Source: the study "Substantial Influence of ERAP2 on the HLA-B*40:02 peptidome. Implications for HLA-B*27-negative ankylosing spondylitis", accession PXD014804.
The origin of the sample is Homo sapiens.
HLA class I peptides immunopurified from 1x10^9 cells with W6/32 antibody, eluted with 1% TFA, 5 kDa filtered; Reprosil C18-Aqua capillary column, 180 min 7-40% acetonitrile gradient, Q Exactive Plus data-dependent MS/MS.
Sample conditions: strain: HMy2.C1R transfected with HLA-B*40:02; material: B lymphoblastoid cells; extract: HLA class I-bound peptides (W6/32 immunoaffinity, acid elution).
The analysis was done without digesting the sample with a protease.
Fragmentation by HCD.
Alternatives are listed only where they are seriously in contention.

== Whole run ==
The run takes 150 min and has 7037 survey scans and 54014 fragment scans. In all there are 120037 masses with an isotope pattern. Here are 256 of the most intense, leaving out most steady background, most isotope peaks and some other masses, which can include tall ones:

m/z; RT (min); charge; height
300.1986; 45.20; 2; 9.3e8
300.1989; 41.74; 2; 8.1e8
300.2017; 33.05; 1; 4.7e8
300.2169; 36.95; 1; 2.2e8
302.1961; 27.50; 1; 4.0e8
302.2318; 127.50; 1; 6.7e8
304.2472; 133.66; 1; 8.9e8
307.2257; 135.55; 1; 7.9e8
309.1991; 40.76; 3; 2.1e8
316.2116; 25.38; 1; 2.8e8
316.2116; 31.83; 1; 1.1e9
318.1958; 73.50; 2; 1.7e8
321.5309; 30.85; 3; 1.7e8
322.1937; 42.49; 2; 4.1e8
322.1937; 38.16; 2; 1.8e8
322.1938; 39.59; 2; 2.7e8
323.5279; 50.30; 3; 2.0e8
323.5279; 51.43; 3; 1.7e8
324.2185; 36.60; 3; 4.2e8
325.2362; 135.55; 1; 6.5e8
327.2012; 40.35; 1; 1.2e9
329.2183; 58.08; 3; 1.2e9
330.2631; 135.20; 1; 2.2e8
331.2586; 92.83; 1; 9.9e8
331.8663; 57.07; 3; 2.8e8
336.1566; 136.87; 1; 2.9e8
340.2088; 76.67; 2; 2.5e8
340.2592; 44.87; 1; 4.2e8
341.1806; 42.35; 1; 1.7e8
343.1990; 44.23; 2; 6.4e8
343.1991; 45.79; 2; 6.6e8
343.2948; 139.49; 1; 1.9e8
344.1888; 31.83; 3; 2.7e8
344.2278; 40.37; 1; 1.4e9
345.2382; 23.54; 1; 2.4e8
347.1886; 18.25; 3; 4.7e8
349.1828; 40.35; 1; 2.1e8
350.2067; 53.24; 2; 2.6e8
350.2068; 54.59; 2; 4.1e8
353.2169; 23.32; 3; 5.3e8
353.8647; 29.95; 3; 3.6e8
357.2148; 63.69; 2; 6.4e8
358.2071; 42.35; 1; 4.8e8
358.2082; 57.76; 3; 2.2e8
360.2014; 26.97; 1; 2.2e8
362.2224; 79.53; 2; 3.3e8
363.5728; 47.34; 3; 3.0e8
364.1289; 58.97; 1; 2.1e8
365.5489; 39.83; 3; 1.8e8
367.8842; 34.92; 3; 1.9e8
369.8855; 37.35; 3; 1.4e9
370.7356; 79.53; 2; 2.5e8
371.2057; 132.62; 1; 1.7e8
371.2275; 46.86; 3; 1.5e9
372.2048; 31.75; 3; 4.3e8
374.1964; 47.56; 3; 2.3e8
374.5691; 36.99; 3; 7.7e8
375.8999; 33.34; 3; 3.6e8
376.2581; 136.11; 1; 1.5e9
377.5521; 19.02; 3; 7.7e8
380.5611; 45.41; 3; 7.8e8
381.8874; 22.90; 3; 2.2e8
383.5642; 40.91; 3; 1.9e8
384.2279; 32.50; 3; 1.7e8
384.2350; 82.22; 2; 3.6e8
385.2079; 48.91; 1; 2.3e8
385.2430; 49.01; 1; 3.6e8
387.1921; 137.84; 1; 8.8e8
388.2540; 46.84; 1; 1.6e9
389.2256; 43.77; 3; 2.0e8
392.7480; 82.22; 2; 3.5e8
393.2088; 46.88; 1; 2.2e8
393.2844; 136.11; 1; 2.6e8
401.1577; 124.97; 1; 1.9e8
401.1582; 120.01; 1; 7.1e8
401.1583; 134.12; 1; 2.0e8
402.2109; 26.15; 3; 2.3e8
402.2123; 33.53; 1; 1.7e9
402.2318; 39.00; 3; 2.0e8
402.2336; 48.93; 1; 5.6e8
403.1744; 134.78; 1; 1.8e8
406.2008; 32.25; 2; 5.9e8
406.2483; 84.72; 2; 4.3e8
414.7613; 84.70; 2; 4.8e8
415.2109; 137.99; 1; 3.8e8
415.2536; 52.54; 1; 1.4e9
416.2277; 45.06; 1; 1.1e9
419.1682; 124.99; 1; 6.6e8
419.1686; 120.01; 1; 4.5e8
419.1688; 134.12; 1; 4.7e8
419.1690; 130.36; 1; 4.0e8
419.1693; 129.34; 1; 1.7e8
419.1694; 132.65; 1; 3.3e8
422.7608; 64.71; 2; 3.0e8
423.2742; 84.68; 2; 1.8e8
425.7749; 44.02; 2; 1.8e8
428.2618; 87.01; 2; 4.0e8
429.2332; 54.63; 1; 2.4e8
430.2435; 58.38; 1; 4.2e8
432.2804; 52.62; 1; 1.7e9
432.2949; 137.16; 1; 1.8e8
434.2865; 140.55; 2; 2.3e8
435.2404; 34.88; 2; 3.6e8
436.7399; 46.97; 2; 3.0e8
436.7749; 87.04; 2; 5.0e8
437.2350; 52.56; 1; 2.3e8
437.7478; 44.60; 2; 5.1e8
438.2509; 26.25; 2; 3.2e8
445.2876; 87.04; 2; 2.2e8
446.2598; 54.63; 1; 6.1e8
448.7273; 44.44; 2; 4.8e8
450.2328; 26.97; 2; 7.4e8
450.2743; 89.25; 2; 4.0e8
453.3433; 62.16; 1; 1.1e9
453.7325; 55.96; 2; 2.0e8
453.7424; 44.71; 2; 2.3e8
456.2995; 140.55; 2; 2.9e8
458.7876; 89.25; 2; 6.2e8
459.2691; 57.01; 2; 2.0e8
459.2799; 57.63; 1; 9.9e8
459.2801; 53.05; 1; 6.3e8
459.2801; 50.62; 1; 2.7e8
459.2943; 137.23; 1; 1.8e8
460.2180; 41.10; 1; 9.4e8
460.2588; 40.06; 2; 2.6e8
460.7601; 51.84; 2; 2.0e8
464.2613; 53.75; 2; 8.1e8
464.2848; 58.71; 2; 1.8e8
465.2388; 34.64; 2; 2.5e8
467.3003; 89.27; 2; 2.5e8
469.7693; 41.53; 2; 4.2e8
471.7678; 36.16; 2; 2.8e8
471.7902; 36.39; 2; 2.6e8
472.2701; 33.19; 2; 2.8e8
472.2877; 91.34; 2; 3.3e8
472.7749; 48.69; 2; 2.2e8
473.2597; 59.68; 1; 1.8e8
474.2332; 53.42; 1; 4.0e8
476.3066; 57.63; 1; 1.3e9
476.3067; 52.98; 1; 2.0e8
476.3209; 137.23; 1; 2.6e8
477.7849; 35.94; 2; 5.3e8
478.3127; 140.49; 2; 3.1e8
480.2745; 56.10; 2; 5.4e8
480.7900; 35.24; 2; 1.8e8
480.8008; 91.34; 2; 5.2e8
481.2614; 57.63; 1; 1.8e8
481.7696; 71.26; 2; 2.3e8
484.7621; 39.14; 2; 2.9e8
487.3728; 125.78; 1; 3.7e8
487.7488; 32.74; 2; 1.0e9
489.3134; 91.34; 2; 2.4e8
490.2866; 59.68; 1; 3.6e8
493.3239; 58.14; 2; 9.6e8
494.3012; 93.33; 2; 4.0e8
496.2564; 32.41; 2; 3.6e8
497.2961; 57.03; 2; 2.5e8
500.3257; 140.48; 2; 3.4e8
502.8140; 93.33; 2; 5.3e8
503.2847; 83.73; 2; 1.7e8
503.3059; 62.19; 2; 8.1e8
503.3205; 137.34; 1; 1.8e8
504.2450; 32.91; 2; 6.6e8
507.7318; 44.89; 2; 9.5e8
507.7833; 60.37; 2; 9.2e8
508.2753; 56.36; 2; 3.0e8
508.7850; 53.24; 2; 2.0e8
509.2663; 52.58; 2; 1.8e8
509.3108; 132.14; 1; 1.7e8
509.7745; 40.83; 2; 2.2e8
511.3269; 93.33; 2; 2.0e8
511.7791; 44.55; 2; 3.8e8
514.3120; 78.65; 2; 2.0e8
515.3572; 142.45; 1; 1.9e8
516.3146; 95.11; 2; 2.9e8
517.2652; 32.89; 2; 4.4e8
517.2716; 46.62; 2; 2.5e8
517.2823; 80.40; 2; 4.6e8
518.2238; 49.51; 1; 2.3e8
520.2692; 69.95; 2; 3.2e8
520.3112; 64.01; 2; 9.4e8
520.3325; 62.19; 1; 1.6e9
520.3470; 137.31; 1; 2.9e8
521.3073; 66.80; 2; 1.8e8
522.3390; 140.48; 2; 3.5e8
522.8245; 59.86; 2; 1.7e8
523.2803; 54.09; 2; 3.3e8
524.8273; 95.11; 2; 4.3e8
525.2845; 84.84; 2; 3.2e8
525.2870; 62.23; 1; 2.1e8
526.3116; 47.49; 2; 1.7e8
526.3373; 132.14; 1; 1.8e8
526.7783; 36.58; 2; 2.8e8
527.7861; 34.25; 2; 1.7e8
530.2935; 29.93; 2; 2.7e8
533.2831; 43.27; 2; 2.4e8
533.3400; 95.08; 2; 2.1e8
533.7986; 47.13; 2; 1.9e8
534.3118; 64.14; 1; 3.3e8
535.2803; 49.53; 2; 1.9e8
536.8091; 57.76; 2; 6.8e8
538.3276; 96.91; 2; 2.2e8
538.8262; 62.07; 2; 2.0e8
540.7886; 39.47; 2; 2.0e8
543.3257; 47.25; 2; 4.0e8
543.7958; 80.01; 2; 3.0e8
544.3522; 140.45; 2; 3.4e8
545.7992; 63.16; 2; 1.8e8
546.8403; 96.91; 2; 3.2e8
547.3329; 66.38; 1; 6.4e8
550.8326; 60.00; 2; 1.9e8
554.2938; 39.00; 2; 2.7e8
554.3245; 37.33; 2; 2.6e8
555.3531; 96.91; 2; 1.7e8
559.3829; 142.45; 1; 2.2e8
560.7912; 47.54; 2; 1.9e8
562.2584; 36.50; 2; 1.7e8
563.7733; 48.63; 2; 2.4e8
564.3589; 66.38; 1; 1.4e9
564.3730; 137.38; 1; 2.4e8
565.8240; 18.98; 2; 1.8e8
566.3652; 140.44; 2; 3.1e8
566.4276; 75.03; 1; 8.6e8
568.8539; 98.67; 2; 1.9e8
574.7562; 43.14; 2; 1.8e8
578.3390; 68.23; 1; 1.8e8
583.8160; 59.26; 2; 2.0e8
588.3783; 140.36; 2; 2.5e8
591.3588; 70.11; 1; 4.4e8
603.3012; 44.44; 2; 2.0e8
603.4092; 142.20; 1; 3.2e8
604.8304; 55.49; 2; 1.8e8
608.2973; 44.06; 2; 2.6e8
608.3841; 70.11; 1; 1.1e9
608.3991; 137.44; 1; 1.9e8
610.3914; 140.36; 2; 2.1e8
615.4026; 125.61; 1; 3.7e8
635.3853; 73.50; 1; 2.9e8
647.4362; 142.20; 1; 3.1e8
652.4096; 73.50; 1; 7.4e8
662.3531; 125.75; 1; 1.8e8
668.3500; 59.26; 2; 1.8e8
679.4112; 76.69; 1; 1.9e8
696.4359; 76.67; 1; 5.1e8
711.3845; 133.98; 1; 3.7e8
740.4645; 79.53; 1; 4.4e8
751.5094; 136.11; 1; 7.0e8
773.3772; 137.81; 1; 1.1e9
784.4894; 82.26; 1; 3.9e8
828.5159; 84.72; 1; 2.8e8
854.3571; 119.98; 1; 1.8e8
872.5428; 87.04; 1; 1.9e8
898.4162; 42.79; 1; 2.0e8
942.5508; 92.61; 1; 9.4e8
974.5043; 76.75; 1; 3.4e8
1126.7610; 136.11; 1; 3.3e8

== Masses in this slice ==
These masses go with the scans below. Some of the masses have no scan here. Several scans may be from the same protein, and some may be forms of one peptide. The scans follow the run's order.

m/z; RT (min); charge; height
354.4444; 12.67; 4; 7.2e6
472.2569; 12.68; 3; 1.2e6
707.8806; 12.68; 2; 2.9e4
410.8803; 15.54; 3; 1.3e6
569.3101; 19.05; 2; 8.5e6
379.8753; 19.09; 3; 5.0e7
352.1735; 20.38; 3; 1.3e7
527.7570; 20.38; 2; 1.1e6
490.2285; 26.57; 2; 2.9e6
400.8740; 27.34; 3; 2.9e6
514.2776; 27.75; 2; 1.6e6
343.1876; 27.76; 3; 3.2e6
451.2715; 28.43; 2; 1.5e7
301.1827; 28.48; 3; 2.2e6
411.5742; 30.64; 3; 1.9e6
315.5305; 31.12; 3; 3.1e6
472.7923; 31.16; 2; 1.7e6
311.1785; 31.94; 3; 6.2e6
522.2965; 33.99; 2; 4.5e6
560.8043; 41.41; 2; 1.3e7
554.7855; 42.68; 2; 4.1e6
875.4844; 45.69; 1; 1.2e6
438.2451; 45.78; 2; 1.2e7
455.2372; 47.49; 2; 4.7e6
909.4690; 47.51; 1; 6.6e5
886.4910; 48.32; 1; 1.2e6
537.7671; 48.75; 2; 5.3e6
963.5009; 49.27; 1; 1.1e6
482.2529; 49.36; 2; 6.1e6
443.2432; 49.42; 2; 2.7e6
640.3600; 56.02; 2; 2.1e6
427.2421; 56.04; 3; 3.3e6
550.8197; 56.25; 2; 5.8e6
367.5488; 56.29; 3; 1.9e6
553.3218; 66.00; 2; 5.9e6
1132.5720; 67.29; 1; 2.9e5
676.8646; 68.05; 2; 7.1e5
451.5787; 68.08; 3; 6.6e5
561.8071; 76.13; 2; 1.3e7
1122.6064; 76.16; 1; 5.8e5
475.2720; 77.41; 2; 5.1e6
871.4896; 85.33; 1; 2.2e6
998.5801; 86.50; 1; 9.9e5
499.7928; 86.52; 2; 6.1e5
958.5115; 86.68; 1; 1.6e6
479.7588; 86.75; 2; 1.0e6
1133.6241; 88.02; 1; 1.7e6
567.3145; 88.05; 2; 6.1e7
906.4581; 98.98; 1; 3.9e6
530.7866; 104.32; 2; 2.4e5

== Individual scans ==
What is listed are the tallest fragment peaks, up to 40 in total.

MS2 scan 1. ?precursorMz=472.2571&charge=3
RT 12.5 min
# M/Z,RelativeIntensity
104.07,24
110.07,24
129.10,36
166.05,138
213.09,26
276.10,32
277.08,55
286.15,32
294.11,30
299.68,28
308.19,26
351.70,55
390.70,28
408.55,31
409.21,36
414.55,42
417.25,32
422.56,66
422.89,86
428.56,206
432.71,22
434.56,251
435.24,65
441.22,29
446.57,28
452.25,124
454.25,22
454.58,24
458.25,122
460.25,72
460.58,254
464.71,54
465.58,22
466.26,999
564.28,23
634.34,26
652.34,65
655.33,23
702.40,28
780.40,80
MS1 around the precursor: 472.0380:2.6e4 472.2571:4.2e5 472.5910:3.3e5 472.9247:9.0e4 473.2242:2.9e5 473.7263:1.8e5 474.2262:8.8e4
Fragment ions: 417.25 [y3]; 702.40 [y5]; 351.70 [y5++]; 409.21 [y6++]; 286.15 [b2]; 299.68 [b4++]; 435.24 [b6++]; 564.28 [b8++]; 466.26 [precursor-H2O+++]
Potential peptides:
1. RERRDREERL (high)

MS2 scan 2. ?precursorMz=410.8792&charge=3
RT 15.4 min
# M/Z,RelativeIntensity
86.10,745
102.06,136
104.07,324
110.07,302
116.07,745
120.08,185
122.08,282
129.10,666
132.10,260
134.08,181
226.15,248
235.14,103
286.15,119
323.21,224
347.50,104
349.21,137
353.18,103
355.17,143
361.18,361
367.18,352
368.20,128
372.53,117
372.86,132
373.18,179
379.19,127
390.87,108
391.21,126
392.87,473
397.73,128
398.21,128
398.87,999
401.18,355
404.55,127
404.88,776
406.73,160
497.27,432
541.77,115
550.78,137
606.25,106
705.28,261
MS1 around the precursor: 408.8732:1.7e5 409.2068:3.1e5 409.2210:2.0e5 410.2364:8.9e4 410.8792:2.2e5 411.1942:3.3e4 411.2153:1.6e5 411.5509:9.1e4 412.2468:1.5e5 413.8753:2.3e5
Fragment ions: 132.10 [y1]; 286.15 [b2]; 401.18 [b3]; 349.21 [y5-H2O++]; 406.73 [y6-H2O++]; 541.77 [b8-NH3++]; 373.18 [a3]; 404.88 [precursor-H2O+++]; 86.10 [immonium L/I]; 102.06 [immonium E]
Potential peptides:
1. REDDRDRRL (medium)

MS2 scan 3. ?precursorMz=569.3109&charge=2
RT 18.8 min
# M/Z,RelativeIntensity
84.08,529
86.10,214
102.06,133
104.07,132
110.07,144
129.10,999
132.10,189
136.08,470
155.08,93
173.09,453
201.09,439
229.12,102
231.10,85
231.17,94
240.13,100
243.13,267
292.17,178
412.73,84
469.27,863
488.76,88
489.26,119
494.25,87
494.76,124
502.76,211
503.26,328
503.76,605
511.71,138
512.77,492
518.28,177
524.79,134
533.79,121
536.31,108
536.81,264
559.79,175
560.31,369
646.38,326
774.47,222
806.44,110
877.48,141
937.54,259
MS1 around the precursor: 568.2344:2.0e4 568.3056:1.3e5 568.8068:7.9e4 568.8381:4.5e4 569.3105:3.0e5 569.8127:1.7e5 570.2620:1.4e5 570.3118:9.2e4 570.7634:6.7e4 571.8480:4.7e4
Fragment ions: 132.10 [y1]; 518.28 [y4]; 646.38 [y5]; 774.47 [y6]; 937.54 [y7]; 469.27 [y7++]; 533.79 [y8++]; 201.09 [b2]; 877.48 [b7]; 503.76 [b8++]; 243.13 [y2-H2O]; 524.79 [y8-H2O++]; 494.76 [b8-H2O++]; 173.09 [a2]; 560.31 [precursor-H2O++]; 292.17 [int(YK)]; 84.08 [immonium K-NH3]; 86.10 [immonium L/I]; 102.06 [immonium E]; 136.08 [immonium Y]
Potential peptides:
1. AEYKKKEEL (high)

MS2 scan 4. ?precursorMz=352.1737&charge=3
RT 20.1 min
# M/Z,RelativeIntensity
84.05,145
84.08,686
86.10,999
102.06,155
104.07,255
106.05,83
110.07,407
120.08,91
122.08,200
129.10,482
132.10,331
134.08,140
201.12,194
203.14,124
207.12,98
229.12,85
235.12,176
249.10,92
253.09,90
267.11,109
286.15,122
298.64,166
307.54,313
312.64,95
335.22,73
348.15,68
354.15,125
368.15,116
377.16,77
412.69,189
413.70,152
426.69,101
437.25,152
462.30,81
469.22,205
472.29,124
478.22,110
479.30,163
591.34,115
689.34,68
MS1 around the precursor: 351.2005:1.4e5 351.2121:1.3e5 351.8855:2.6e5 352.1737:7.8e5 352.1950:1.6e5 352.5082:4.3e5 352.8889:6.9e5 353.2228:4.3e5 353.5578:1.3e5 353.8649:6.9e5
Fragment ions: 132.10 [y1]; 203.14 [y2]; 437.25 [y4]; 689.34 [y6]; 413.70 [y7++]; 478.22 [y8++]; 229.12 [b2]; 426.69 [b7++]; 469.22 [y8-H2O++]; 201.12 [a2]; 84.05 [immonium E-H2O]; 86.10 [immonium L/I]; 102.06 [immonium E]; 110.07 [immonium H]
Potential peptides:
1. VEHDHPHAL (high)

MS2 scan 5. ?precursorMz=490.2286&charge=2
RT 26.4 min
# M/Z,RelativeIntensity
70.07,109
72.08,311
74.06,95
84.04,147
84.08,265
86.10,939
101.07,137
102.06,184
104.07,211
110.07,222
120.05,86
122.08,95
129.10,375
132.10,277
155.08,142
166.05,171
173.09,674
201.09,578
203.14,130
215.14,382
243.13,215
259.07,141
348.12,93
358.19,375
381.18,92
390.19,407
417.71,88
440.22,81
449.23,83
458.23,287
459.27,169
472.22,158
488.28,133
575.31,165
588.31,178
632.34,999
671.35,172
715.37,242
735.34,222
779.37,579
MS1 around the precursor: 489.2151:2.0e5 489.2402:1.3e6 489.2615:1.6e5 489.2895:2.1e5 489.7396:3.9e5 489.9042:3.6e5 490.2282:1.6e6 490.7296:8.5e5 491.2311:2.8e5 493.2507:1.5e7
Fragment ions: 132.10 [y1]; 203.14 [y2]; 488.28 [y4]; 575.31 [y5]; 632.34 [y6]; 779.37 [y7]; 390.19 [y7++]; 201.09 [b2]; 348.12 [b3]; 715.37 [y7-CH4SO]; 358.19 [y7-CH4SO++]; 381.18 [y7-H2O++]; 173.09 [a2]; 458.23 [precursor-CH4SO++]; 84.04 [immonium E-H2O]; 86.10 [immonium L/I]; 102.06 [immonium E]
Potential peptides:
1. AEM(ox)GSERAL (high)

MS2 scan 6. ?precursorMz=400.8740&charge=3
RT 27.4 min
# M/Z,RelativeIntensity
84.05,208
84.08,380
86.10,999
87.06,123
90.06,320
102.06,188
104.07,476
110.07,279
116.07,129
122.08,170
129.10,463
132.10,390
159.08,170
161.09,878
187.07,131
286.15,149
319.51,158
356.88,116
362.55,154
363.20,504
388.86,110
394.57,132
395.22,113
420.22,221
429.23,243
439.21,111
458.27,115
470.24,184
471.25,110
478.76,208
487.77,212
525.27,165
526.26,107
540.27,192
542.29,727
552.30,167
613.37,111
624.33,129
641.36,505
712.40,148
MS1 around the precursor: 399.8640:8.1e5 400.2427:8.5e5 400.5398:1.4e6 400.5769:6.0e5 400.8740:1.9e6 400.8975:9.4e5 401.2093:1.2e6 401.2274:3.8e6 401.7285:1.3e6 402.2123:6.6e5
Fragment ions: no assignments
Potential peptides: no peptide assigned

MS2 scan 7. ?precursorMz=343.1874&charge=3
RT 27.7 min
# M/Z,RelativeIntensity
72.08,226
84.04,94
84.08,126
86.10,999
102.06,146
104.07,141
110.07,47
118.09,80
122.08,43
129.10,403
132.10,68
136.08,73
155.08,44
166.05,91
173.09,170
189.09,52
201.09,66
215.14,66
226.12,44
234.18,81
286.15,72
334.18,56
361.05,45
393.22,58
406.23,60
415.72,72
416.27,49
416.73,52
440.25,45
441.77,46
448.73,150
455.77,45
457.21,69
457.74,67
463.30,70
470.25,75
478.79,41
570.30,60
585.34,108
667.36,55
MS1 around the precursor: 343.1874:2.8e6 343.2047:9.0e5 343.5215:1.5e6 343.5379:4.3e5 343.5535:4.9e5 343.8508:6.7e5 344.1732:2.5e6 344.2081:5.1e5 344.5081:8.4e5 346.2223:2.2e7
Fragment ions: 166.05 [y1]; 570.30 [y4]; 393.22 [y6++]; 457.74 [y7++]; 448.73 [y7-H2O++]; 440.25 [b4-H2O]; 215.14 [a2]; 84.04 [immonium E-H2O]; 84.08 [immonium K-NH3]; 86.10 [immonium L/I]; 102.06 [immonium E]; 136.08 [immonium Y]
Potential peptides:
1. IESKIYKM(ox) (high)

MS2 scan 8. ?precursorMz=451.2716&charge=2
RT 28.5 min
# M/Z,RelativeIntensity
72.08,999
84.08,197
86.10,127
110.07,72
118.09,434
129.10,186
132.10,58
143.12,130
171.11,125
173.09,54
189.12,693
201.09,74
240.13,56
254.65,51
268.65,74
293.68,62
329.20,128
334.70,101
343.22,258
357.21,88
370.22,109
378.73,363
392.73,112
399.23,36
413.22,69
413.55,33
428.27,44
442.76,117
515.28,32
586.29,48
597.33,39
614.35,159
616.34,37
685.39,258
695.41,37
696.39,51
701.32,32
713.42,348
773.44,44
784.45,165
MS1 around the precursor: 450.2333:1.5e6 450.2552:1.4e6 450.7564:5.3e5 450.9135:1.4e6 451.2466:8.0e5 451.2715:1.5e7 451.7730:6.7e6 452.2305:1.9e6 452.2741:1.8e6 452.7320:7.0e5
Fragment ions: 118.09 [y1]; 189.12 [y2]; 773.44 [y7]; 515.28 [b4]; 614.35 [b5]; 713.42 [b6]; 357.21 [b6++]; 784.45 [b7]; 392.73 [b7++]; 171.11 [y2-H2O]; 240.13 [b2-H2O]; 597.33 [b5-NH3]; 695.41 [b6-H2O]; 696.39 [b6-NH3]; 442.76 [precursor-NH3++]; 72.08 [immonium V]; 84.08 [immonium K-NH3]
Potential peptides:
1. KEKEVVAV (high)

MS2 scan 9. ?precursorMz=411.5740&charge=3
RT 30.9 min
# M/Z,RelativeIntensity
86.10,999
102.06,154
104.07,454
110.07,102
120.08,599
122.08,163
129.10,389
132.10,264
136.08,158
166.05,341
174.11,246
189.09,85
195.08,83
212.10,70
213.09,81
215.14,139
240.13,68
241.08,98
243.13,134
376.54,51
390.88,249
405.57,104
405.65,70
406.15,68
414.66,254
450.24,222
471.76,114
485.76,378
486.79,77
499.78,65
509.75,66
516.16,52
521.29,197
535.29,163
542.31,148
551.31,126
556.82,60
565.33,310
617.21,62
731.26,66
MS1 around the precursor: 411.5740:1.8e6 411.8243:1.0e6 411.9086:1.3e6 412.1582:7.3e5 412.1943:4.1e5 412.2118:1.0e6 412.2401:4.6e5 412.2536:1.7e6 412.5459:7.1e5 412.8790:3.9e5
Fragment ions: no assignments
Potential peptides: not identified

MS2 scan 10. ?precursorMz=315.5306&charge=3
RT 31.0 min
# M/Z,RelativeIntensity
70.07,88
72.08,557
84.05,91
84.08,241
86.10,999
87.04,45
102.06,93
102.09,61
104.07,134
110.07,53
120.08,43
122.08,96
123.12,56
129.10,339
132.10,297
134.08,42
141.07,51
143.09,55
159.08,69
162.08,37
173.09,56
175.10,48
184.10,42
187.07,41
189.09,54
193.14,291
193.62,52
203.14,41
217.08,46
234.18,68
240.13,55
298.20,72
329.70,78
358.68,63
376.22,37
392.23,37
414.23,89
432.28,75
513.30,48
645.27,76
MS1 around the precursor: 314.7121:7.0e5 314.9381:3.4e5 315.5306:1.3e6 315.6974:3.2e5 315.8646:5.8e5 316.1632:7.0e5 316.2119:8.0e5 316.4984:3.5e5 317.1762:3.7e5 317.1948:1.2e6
Fragment ions: 132.10 [y1]; 203.14 [y2]; 432.28 [y4]; 187.07 [b2]; 414.23 [b4]; 513.30 [b5]; 159.08 [a2]; 173.09 [int(TA)]; 72.08 [immonium V]; 84.05 [immonium E-H2O]; 84.08 [immonium K-NH3]; 86.10 [immonium L/I]; 102.06 [immonium E]
Potential peptides:
1. GEKVVKTAL (high)

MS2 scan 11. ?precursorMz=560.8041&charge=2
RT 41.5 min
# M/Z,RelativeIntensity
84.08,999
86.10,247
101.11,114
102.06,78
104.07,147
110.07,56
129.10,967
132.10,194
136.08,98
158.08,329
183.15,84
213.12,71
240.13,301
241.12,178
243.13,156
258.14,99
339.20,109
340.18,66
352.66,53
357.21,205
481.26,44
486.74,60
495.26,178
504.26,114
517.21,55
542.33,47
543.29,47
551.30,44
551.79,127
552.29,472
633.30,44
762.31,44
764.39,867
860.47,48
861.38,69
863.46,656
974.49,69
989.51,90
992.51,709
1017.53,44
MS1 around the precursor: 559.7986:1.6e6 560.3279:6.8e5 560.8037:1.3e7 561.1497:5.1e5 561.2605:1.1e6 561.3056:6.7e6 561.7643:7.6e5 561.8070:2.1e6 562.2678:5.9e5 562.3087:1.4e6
Fragment ions: 132.10 [y1]; 764.39 [y6]; 863.46 [y7]; 992.51 [y8]; 258.14 [b2]; 357.21 [b3]; 860.47 [b7]; 989.51 [b8]; 495.26 [b8++]; 243.13 [y2-H2O]; 974.49 [y8-H2O]; 240.13 [b2-H2O]; 241.12 [b2-NH3]; 339.20 [b3-H2O]; 340.18 [b3-NH3]; 486.74 [b8-NH3++]; 101.11 [a1]; 551.79 [precursor-H2O++]; 552.29 [precursor-NH3++]; 633.30 [int(PRSYE)]; 84.08 [immonium K-NH3]; 86.10 [immonium L/I]; 102.06 [immonium E]; 136.08 [immonium Y]
Potential peptides:
1. KEVPRSYEL (high)

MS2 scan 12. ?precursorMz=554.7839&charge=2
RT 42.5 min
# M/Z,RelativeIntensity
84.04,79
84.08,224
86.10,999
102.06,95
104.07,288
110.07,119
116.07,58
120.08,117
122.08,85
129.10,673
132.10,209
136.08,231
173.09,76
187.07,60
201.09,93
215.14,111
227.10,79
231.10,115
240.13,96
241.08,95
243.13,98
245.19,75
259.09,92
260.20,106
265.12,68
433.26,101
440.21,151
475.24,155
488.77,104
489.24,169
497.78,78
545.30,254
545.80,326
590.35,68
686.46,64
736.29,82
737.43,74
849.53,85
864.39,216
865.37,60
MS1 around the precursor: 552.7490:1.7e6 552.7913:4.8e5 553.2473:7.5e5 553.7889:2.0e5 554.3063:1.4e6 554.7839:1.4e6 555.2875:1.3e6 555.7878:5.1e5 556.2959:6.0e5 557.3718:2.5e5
Fragment ions: 132.10 [y1]; 245.19 [y2]; 241.08 [b2]; 736.29 [b6]; 864.39 [b7]; 489.24 [b8++]; 84.04 [a1]; 84.08 [immonium K-NH3]; 86.10 [immonium L/I]; 102.06 [immonium E]; 110.07 [immonium H]
Potential peptides:
1. (pyro)-QETQHEKIL (fairly high)

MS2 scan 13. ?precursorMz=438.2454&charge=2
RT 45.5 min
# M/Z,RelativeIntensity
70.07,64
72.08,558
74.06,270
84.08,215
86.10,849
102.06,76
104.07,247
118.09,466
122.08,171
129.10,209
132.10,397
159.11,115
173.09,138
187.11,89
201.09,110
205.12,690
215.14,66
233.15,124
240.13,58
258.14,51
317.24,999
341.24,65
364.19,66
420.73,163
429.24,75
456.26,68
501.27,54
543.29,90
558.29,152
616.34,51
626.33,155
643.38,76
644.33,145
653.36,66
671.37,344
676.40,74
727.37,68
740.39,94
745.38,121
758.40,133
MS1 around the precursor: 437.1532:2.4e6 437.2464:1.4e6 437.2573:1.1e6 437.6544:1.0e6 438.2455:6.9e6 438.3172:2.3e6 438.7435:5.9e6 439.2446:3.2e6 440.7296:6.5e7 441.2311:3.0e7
Fragment ions: 118.09 [y1]; 205.12 [y2]; 258.14 [b2]; 501.27 [b5]; 558.29 [b6]; 671.37 [b7]; 758.40 [b8]; 187.11 [y2-H2O]; 240.13 [b2-H2O]; 653.36 [b7-H2O]; 740.39 [b8-H2O]; 643.38 [a7]; 429.24 [precursor-H2O++]; 72.08 [immonium V]; 84.08 [immonium K-NH3]; 86.10 [immonium L/I]; 102.06 [immonium E]
Potential peptides:
1. KEGSVGLSV (high)

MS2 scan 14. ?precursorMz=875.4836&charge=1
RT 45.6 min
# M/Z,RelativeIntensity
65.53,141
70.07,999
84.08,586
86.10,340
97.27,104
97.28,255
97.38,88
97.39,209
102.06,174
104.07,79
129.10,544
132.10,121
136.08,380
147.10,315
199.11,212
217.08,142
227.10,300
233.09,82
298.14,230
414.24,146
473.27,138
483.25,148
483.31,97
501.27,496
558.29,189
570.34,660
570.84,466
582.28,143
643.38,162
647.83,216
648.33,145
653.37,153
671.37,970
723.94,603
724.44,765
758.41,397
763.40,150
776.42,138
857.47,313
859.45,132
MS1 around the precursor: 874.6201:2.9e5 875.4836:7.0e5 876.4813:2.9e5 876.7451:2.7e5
The same neutral mass as scan 13, in a different charge state and at about the same time. The peaks in common include that scan's b5, b6, b7 and b8.
Fragment ions: 501.27 [b5]; 558.29 [b6]; 671.37 [b7]; 758.41 [b8]; 483.25 [b5-H2O]; 653.37 [b7-H2O]; 473.27 [a5]; 643.38 [a7]; 857.47 [precursor-H2O]; 84.08 [immonium K-NH3]; 86.10 [immonium L/I]; 102.06 [immonium E]
Potential peptides:
1. KEGSVGLSV (medium)
2. VGSVASGISV (very low)
The fragments do not clearly separate these candidates.

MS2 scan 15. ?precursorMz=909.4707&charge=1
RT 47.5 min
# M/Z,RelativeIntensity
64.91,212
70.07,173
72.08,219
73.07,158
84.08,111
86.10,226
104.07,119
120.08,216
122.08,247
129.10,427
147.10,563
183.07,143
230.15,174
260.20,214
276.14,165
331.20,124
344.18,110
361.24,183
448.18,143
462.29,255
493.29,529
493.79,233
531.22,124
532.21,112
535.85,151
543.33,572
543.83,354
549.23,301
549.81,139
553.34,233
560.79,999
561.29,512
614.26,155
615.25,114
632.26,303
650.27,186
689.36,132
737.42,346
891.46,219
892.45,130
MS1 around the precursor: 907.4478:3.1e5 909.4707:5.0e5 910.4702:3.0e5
Fragment ions: 260.20 [y2]; 361.24 [y3]; 462.29 [y4]; 737.42 [y6]; 448.18 [b4]; 549.23 [b5]; 650.27 [b6]; 531.22 [b5-H2O]; 532.21 [b5-NH3]; 632.26 [b6-H2O]; 891.46 [precursor-H2O]; 331.20 [int(TTK)]; 84.08 [immonium K-NH3]; 86.10 [immonium L/I]; 120.08 [immonium F]
Potential peptides:
1. GDFQTTKL (high)

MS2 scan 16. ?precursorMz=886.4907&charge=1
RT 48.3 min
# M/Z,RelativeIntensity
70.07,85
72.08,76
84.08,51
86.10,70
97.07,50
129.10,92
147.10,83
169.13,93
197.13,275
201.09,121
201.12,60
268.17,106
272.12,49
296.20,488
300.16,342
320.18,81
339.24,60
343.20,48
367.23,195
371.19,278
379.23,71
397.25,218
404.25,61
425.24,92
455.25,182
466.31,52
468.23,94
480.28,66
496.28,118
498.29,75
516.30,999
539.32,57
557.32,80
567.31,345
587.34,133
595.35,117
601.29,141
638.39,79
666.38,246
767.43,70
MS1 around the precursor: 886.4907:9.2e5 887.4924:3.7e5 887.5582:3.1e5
Fragment ions: 320.18 [y3]; 516.30 [y5]; 587.34 [y6]; 201.09 [b2]; 300.16 [b3]; 371.19 [b4]; 567.31 [b6]; 666.38 [b7]; 767.43 [b8]; 498.29 [y5-H2O]; 343.20 [a4]; 539.32 [a6]; 638.39 [a7]; 169.13 [int(PV-CO)]; 197.13 [int(PV)]; 201.12 [int(VT)]; 268.17 [int(VAP)]; 296.20 [int(PVV)]; 367.23 [int(VAPV)]; 397.25 [int(PVVT)]; 70.07 [immonium P]; 72.08 [immonium V]
Potential peptides:
1. AEVAPVVTT (high)

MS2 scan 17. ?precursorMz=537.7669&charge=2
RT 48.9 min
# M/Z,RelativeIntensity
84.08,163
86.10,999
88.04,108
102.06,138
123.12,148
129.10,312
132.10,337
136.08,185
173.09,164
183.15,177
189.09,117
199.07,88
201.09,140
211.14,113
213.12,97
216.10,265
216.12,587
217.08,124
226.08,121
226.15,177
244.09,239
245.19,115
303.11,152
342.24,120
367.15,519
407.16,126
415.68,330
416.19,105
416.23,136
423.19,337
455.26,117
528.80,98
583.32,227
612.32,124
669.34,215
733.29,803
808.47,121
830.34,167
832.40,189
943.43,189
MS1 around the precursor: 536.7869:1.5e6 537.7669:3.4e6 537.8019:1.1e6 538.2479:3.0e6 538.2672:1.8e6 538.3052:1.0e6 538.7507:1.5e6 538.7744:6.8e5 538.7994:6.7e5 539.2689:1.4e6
Fragment ions: 132.10 [y1]; 245.19 [y2]; 342.24 [y3]; 733.29 [b6]; 367.15 [b6++]; 830.34 [b7]; 415.68 [b7++]; 943.43 [b8]; 407.16 [b7-NH3++]; 173.09 [int(EA-CO)]; 183.15 [int(PL-CO)]; 201.09 [int(EA)]; 211.14 [int(PL)]; 86.10 [immonium L/I]; 88.04 [immonium D]; 102.06 [immonium E]
Potential peptides:
1. REAM(ox)NDPLL (fairly high)

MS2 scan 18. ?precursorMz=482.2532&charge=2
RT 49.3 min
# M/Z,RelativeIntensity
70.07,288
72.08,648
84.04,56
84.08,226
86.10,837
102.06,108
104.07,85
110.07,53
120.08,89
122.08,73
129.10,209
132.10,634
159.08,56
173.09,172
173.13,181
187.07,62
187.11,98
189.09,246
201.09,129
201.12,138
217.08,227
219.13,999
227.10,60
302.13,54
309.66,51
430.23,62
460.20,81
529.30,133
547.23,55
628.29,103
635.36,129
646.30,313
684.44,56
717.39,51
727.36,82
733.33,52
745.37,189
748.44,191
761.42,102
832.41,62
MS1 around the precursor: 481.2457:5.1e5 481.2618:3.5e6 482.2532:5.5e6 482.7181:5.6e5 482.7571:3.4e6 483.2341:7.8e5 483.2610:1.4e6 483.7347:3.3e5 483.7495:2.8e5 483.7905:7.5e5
Fragment ions: 132.10 [y1]; 219.13 [y2]; 217.08 [b2]; 460.20 [b4]; 547.23 [b5]; 646.30 [b6]; 745.37 [b7]; 832.41 [b8]; 201.12 [y2-H2O]; 430.23 [y8-NH3++]; 628.29 [b6-H2O]; 727.36 [b7-H2O]; 189.09 [a2]; 187.11 [int(SV)]; 302.13 [int(DSV)]; 72.08 [immonium V]; 84.04 [immonium E-H2O]; 84.08 [immonium K-NH3]; 86.10 [immonium L/I]; 102.06 [immonium E]
Potential peptides:
1. SEKDSVVSL (high)

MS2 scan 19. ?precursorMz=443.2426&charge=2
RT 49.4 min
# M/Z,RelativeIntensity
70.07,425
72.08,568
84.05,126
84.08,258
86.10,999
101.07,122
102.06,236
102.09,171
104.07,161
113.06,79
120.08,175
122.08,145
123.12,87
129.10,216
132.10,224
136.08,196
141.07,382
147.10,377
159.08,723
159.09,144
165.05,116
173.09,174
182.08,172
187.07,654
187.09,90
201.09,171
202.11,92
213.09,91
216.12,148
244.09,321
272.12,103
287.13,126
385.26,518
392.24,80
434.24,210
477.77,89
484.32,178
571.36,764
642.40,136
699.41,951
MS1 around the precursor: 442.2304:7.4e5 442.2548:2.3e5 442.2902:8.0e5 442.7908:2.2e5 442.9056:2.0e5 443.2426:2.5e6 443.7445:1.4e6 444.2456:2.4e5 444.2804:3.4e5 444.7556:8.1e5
Fragment ions: 132.10 [y1]; 385.26 [y3]; 484.32 [y4]; 571.36 [y5]; 642.40 [y6]; 699.41 [y7]; 187.07 [b2]; 244.09 [b3]; 159.08 [a2]; 434.24 [precursor-H2O++]; 70.07 [immonium P]; 72.08 [immonium V]; 84.05 [immonium E-H2O]; 86.10 [immonium L/I]; 102.06 [immonium E]
Potential peptides:
1. GEGASVPRL (high)

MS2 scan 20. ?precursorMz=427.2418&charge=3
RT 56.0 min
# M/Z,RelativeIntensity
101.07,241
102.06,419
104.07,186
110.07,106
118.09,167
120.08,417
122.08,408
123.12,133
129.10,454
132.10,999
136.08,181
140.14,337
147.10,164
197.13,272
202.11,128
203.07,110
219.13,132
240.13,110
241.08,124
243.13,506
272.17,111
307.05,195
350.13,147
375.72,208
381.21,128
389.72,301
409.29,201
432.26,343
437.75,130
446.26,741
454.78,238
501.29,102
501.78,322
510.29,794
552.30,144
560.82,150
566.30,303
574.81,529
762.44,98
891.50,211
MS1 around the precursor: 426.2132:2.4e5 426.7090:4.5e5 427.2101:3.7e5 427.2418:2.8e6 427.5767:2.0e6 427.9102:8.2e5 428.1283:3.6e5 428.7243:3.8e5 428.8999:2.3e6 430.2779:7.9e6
Fragment ions: 132.10 [y1]; 389.72 [b6++]; 446.26 [b7++]; 510.29 [b8++]; 574.81 [b9++]; 243.13 [y2-H2O]; 240.13 [b2-H2O]; 381.21 [b6-NH3++]; 437.75 [b7-NH3++]; 501.29 [b8-H2O++]; 501.78 [b8-NH3++]; 566.30 [b9-NH3++]; 101.07 [immonium Q]; 102.06 [immonium E]; 110.07 [immonium H]
Potential peptides:
1. KEHRNLLQEL (fairly high)

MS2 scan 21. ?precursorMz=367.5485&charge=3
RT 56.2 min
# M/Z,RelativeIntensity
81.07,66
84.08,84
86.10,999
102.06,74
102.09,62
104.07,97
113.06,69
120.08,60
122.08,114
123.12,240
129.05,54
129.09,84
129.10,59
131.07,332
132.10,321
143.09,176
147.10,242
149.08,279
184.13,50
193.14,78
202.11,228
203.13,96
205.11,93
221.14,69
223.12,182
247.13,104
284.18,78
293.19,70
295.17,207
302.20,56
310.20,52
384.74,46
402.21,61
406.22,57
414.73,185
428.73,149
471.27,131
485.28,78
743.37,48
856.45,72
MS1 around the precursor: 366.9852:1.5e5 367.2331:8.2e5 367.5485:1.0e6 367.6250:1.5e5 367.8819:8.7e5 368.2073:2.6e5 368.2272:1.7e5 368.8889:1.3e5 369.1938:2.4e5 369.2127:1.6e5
Fragment ions: 132.10 [y1]; 485.28 [b4]; 743.37 [b6]; 856.45 [b7]; 428.73 [b7++]; 84.08 [immonium K-NH3]; 86.10 [immonium L/I]; 102.06 [immonium E]
Potential peptides:
1. REKAEELLL (high)

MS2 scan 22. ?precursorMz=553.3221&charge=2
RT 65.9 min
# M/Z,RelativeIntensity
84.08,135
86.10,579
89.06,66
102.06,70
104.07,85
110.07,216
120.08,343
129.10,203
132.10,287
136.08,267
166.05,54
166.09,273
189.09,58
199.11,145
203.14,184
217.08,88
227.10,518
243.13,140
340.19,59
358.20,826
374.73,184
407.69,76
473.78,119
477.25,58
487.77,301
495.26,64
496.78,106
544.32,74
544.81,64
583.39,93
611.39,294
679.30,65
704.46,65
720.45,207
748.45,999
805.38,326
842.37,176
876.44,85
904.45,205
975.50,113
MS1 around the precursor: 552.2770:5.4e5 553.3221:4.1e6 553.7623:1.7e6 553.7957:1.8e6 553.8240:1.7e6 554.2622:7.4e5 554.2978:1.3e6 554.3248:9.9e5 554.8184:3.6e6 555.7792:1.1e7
Fragment ions: 132.10 [y1]; 358.20 [y3]; 495.26 [y4]; 611.39 [b5]; 748.45 [b6]; 374.73 [b6++]; 487.77 [b8++]; 243.13 [y2-H2O]; 340.19 [y3-H2O]; 477.25 [y4-H2O]; 583.39 [a5]; 720.45 [a6]; 544.32 [precursor-H2O++]; 544.81 [precursor-NH3++]; 199.11 [int(PE-CO)]; 227.10 [int(PE)]; 86.10 [immonium L/I]; 102.06 [immonium E]; 110.07 [immonium H]
Potential peptides:
1. RDILIHPEL (fairly high)

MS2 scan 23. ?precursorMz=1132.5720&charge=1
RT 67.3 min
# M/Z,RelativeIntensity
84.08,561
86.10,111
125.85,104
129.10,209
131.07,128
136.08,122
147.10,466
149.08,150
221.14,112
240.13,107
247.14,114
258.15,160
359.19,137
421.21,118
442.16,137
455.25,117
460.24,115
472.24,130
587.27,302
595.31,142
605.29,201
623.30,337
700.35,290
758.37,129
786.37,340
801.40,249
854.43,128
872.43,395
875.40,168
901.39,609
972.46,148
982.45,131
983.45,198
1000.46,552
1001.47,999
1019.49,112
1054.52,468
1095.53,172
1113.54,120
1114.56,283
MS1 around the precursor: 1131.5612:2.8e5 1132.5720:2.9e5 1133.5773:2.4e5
Fragment ions: 258.15 [b2]; 472.24 [b4]; 587.27 [b5]; 700.35 [b6]; 801.40 [b7]; 872.43 [b8]; 1001.47 [b9]; 854.43 [b8-H2O]; 1114.56 [precursor-H2O]; 84.08 [immonium K-NH3]; 86.10 [immonium L/I]
Potential peptides:
1. KEVDDLTAEL (high)
Likely co-fragmented peptide: KETTYYDVL, 1+, precursor 1131.56. Ions: 359.19 [b3]; 460.24 [b4]; 623.30 [b5]; 786.37 [b6]; 901.39 [b7]; 1000.46 [b8]

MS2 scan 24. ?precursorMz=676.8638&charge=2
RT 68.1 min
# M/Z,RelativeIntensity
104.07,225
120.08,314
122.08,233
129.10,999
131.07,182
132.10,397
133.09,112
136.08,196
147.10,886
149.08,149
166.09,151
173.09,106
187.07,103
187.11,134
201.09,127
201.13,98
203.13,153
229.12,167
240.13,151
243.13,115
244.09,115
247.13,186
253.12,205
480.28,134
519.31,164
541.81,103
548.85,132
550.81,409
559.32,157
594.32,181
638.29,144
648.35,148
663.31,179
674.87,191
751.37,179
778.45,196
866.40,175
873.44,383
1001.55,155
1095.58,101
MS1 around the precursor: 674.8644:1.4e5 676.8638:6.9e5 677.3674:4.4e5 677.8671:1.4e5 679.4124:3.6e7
Fragment ions: 166.09 [y1]; 253.12 [y2]; 480.28 [y4]; 1095.58 [y10]; 663.31 [b6]; 873.44 [b8]; 1001.55 [b9]; 550.81 [b10++]; 594.32 [b11++]; 240.13 [b2-H2O]; 541.81 [b10-H2O++]; 120.08 [immonium F]
Potential peptides:
1. KEFSGNPIKVSF (high)

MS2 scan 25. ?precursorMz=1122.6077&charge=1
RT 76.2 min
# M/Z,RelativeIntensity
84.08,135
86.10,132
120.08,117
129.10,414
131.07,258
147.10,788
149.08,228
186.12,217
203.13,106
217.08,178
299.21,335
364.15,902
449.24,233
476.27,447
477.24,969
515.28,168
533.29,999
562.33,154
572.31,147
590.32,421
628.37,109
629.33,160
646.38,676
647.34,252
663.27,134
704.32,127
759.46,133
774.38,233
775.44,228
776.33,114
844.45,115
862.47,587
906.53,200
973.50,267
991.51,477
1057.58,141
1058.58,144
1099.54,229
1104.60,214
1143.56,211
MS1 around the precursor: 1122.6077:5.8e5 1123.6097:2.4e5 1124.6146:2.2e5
Fragment ions: 476.27 [y4]; 533.29 [y5]; 646.38 [y6]; 759.46 [y7]; 906.53 [y8]; 217.08 [b2]; 364.15 [b3]; 477.24 [b4]; 590.32 [b5]; 647.34 [b6]; 775.44 [b7]; 862.47 [b8]; 991.51 [b9]; 515.28 [y5-H2O]; 628.37 [y6-H2O]; 572.31 [b5-H2O]; 629.33 [b6-H2O]; 844.45 [b8-H2O]; 973.50 [b9-H2O]; 449.24 [a4]; 562.33 [a5]; 1104.60 [precursor-H2O]; 186.12 [int(GK)]; 299.21 [int(LGK)]; 84.08 [immonium K-NH3]; 86.10 [immonium L/I]; 120.08 [immonium F]
Potential peptides:
1. SEFILGKSEL (high)

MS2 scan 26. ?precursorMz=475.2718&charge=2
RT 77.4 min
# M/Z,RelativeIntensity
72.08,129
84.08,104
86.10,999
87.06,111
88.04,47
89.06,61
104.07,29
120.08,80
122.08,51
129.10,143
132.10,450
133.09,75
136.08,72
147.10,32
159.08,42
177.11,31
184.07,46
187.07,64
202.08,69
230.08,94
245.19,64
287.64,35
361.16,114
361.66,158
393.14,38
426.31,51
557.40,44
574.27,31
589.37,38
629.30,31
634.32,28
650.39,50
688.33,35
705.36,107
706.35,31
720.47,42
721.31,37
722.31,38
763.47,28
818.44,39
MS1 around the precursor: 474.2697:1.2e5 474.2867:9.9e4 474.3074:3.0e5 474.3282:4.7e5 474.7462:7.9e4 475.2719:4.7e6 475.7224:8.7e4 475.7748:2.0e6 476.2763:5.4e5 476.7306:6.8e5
Fragment ions: 132.10 [y1]; 245.19 [y2]; 557.40 [y5]; 720.47 [y6]; 230.08 [b2]; 393.14 [b3]; 634.32 [b5]; 705.36 [b6]; 818.44 [b7]; 688.33 [b6-NH3]; 87.06 [a1]; 202.08 [a2]; 426.31 [int(KIAL)]; 84.08 [immonium K-NH3]; 86.10 [immonium L/I]; 88.04 [immonium D]; 136.08 [immonium Y]
Potential peptides:
1. NDYKIALL (fairly high)

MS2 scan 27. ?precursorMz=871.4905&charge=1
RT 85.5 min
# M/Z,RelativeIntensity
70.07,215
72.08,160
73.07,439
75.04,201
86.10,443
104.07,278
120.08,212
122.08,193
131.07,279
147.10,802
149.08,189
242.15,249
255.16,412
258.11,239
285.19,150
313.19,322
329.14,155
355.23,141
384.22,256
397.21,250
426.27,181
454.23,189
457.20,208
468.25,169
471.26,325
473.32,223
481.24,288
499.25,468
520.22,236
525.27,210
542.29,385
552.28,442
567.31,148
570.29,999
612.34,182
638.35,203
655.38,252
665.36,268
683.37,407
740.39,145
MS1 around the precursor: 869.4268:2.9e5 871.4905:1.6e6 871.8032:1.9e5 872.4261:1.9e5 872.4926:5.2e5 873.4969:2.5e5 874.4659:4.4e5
Fragment ions: 258.11 [b3]; 329.14 [b4]; 499.25 [b6]; 570.29 [b7]; 683.37 [b8]; 740.39 [b9]; 355.23 [y4-H2O]; 481.24 [b6-H2O]; 552.28 [b7-H2O]; 665.36 [b8-H2O]; 471.26 [a6]; 542.29 [a7]; 655.38 [a8]; 242.15 [int(AGL)]; 313.19 [int(AAGL)]; 86.10 [immonium L/I]
Potential peptides:
1. GEAAGLALGL (fairly high)
2. LGAGEAALGI (very low)
The fragments do not clearly separate these candidates.

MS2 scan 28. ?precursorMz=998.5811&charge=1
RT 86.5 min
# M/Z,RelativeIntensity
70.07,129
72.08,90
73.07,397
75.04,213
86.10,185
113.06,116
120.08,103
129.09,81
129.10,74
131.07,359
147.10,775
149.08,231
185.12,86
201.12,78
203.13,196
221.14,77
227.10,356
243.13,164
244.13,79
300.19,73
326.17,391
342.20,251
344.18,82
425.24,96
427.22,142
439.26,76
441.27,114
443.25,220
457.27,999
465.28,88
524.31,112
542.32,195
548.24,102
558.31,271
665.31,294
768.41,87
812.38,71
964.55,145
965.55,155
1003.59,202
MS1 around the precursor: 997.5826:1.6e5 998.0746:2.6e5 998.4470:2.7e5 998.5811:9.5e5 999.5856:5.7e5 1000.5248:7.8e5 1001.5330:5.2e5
Fragment ions: 457.27 [y4]; 558.31 [y5]; 243.13 [b2]; 342.20 [b3]; 441.27 [b4]; 542.32 [b5]; 768.41 [b7]; 439.26 [y4-H2O]; 524.31 [b5-H2O]; 300.19 [int(VVT)]; 326.17 [int(PEV)]; 427.22 [int(VTPE)]; 70.07 [immonium P]; 72.08 [immonium V]; 86.10 [immonium L/I]
Potential peptides:
1. LEVVTPEVL (high)

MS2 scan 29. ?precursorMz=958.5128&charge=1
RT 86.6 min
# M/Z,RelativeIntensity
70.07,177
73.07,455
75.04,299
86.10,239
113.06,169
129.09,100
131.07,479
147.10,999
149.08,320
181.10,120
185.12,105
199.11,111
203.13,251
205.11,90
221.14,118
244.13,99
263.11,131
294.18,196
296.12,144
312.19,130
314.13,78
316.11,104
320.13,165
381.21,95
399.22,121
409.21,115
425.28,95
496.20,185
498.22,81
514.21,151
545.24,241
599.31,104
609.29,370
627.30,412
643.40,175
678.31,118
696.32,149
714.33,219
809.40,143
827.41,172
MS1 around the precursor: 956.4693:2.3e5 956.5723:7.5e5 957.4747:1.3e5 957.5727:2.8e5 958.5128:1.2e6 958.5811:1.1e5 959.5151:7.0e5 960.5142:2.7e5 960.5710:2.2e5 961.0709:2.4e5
Fragment ions: 643.40 [y6]; 316.11 [b3]; 514.21 [b5]; 627.30 [b6]; 714.33 [b7]; 827.41 [b8]; 496.20 [b5-H2O]; 609.29 [b6-H2O]; 696.32 [b7-H2O]; 809.40 [b8-H2O]; 599.31 [a6]; 294.18 [int(PTI-H2O)]; 296.12 [int(DPT-H2O)]; 312.19 [int(PTI)]; 314.13 [int(DPT)]; 399.22 [int(PTIS)]; 70.07 [immonium P]; 86.10 [immonium L/I]
Potential peptides:
1. AEDPTISLL (high)

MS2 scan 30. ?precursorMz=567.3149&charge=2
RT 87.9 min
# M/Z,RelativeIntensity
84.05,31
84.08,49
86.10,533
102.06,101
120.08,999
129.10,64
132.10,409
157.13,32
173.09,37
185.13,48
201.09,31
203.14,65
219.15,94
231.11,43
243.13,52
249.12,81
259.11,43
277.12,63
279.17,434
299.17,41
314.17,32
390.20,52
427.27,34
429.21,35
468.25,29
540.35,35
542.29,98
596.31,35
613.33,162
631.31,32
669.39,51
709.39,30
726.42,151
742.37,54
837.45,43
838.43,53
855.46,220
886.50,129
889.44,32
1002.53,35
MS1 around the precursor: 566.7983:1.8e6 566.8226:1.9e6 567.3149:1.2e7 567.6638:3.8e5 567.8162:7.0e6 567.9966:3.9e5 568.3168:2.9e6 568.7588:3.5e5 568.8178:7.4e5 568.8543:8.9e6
Fragment ions: 132.10 [y1]; 279.17 [y2]; 429.21 [b4]; 542.29 [b5]; 613.33 [b6]; 726.42 [b7]; 855.46 [b8]; 1002.53 [b9]; 390.20 [y3-H2O]; 596.31 [b6-NH3]; 709.39 [b7-NH3]; 837.45 [b8-H2O]; 838.43 [b8-NH3]; 157.13 [int(IA-CO)]; 185.13 [int(IA)]; 243.13 [int(IE)]; 249.12 [int(EF-CO)]; 259.11 [int(EF-H2O)]; 277.12 [int(EF)]; 299.17 [int(NIA)]; 314.17 [int(AIE)]; 427.27 [int(KNIA)]; 84.05 [immonium E-H2O]; 84.08 [immonium K-NH3]; 86.10 [immonium L/I]; 102.06 [immonium E]; 120.08 [immonium F]
Potential peptides:
1. GEKNIAIEFL (high)

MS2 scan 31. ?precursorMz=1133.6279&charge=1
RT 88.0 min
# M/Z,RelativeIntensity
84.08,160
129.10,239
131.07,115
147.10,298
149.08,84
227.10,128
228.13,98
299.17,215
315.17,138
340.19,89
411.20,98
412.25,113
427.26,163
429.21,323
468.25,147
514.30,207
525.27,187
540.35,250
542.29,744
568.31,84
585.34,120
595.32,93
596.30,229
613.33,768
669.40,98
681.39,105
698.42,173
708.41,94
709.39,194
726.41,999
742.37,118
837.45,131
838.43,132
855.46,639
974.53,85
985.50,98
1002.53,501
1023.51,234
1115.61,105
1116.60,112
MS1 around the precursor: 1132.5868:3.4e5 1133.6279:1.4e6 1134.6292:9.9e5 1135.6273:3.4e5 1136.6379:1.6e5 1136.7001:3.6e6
Same neutral mass as scan 30, at another charge and at about the same time. Recurring here: that scan's b4, b5, b6, b7, b8 and b9.
Fragment ions: 315.17 [b3]; 429.21 [b4]; 542.29 [b5]; 613.33 [b6]; 726.41 [b7]; 855.46 [b8]; 1002.53 [b9]; 525.27 [b5-NH3]; 595.32 [b6-H2O]; 596.30 [b6-NH3]; 708.41 [b7-H2O]; 709.39 [b7-NH3]; 837.45 [b8-H2O]; 838.43 [b8-NH3]; 985.50 [b9-NH3]; 514.30 [a5]; 585.34 [a6]; 698.42 [a7]; 974.53 [a9]; 1115.61 [precursor-H2O]; 1116.60 [precursor-NH3]; 228.13 [int(NI)]; 299.17 [int(NIA)]; 412.25 [int(NIAI)]; 427.26 [int(KNIA)]; 84.08 [immonium K-NH3]
Potential peptides:
1. GEKNIAIEFL (fairly high)

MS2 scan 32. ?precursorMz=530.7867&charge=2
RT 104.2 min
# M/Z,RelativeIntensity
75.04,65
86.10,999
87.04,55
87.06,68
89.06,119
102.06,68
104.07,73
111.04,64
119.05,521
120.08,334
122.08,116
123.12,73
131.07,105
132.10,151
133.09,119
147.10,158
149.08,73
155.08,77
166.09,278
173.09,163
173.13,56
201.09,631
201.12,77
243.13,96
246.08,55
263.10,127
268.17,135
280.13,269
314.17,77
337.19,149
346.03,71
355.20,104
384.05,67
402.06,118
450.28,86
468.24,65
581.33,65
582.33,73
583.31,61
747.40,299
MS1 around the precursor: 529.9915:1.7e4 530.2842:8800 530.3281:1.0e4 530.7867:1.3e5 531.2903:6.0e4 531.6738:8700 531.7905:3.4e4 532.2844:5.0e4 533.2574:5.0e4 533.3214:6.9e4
Fragment ions: 166.09 [y1]; 280.13 [y2]; 747.40 [y7]; 201.09 [b2]; 314.17 [b3]; 468.24 [b5]; 581.33 [b6]; 263.10 [y2-NH3]; 173.09 [a2]; 155.08 [int(PG)]; 173.13 [int(LS-CO)]; 201.12 [int(LS)]; 243.13 [int(EI)]; 268.17 [int(IPG)]; 355.20 [int(PGLS)]; 582.33 [int(PGLSIN)]; 86.10 [immonium L/I]; 87.06 [immonium N]; 102.06 [immonium E]; 120.08 [immonium F]
Potential peptides:
1. AEIPGLSINF (high)

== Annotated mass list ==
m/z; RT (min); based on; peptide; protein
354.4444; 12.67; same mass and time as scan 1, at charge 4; RERRDREERL; CSNK1D
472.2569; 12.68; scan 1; RERRDREERL; CSNK1D
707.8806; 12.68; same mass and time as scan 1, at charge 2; RERRDREERL; CSNK1D
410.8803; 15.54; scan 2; REDDRDRRL (uncertain); SMG1, if the peptide is right
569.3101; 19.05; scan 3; AEYKKKEEL; SMC4
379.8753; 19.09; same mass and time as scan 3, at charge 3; AEYKKKEEL; SMC4
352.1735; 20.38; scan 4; VEHDHPHAL; RIOK1
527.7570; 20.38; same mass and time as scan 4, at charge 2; VEHDHPHAL; RIOK1
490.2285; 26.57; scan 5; AEM(ox)GSERAL; IKZF3
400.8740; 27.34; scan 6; unknown; -
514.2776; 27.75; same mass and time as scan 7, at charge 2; IESKIYKM(ox); CSNK1D
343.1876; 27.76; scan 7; IESKIYKM(ox); CSNK1D
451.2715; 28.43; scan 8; KEKEVVAV; SMG1
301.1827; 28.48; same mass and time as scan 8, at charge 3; KEKEVVAV; SMG1
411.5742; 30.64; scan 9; unknown; -
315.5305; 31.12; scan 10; GEKVVKTAL; HSD17B4
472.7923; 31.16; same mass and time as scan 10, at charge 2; GEKVVKTAL; HSD17B4
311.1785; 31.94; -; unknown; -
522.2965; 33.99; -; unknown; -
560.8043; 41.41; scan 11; KEVPRSYEL; IKZF3
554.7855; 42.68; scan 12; (pyro)-QETQHEKIL; PSMD1
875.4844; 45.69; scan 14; KEGSVGLSV (uncertain); CDC7, if the peptide is right
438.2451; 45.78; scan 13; KEGSVGLSV; CDC7
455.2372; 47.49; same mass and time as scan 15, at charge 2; GDFQTTKL; ITGAV
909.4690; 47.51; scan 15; GDFQTTKL; ITGAV
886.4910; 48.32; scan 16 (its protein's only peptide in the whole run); AEVAPVVTT; PYCR3 (rests on one peptide)
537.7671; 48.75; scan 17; REAM(ox)NDPLL; DHX15
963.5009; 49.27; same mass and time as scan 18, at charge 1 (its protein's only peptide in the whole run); SEKDSVVSL; SRFBP1 (rests on one peptide)
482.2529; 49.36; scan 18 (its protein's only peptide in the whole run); SEKDSVVSL; SRFBP1 (rests on one peptide)
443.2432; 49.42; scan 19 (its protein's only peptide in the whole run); GEGASVPRL; TAF1C (rests on one peptide)
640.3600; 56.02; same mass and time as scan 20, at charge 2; KEHRNLLQEL; SMC4
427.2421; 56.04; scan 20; KEHRNLLQEL; SMC4
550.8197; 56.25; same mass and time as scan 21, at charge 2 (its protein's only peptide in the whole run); REKAEELLL; SLA2 (rests on one peptide)
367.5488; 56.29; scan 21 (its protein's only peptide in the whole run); REKAEELLL; SLA2 (rests on one peptide)
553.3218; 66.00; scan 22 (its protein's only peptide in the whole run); RDILIHPEL; ELF3 (rests on one peptide)
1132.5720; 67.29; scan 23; KEVDDLTAEL; SMC4
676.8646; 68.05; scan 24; KEFSGNPIKVSF; FUS
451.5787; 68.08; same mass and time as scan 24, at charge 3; KEFSGNPIKVSF; FUS
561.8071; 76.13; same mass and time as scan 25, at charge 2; SEFILGKSEL; PARP9
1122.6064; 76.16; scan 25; SEFILGKSEL; PARP9
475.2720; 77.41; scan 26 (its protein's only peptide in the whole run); NDYKIALL; MED23 (rests on one peptide)
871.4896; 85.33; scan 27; GEAAGLALGL; PSMD1
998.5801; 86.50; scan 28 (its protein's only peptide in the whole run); LEVVTPEVL; DCAF10 (rests on one peptide)
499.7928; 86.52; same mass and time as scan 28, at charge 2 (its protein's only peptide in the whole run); LEVVTPEVL; DCAF10 (rests on one peptide)
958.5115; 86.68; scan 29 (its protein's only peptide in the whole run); AEDPTISLL; HSF1 (rests on one peptide)
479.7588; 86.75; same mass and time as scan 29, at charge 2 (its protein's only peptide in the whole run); AEDPTISLL; HSF1 (rests on one peptide)
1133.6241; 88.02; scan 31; GEKNIAIEFL; SMC4
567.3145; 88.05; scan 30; GEKNIAIEFL; SMC4
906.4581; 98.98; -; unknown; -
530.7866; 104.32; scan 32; AEIPGLSINF; HSD17B4

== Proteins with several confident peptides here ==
- Scans 1 and 7: 2 peptides of Casein kinase I isoform delta (CSNK1D, P48730). These scans cover residues 51-58 and 306-315 of its 415 residues.
- Scans 3, 20, 23, 30 and 31: 4 peptides of Structural maintenance of chromosomes protein 4 (SMC4, Q9NTJ3). These scans cover residues 300-309, 953-962, 988-997 and 1094-1102 of its 1288 residues.
- Scans 5 and 11: 2 peptides of Zinc finger protein Aiolos (IKZF3, Q9UKT9). These scans cover residues 246-254 and 419-427 of its 509 residues.
- Scans 10 and 32: 2 peptides of Peroxisomal multifunctional enzyme type 2 (HSD17B4, P51659). These scans cover residues 79-87 and 392-401 of its 736 residues.
- Scans 12 and 27: 2 peptides of 26S proteasome non-ATPase regulatory subunit 1 (PSMD1, Q99460). These scans cover residues 509-518 and 537-545 of its 953 residues.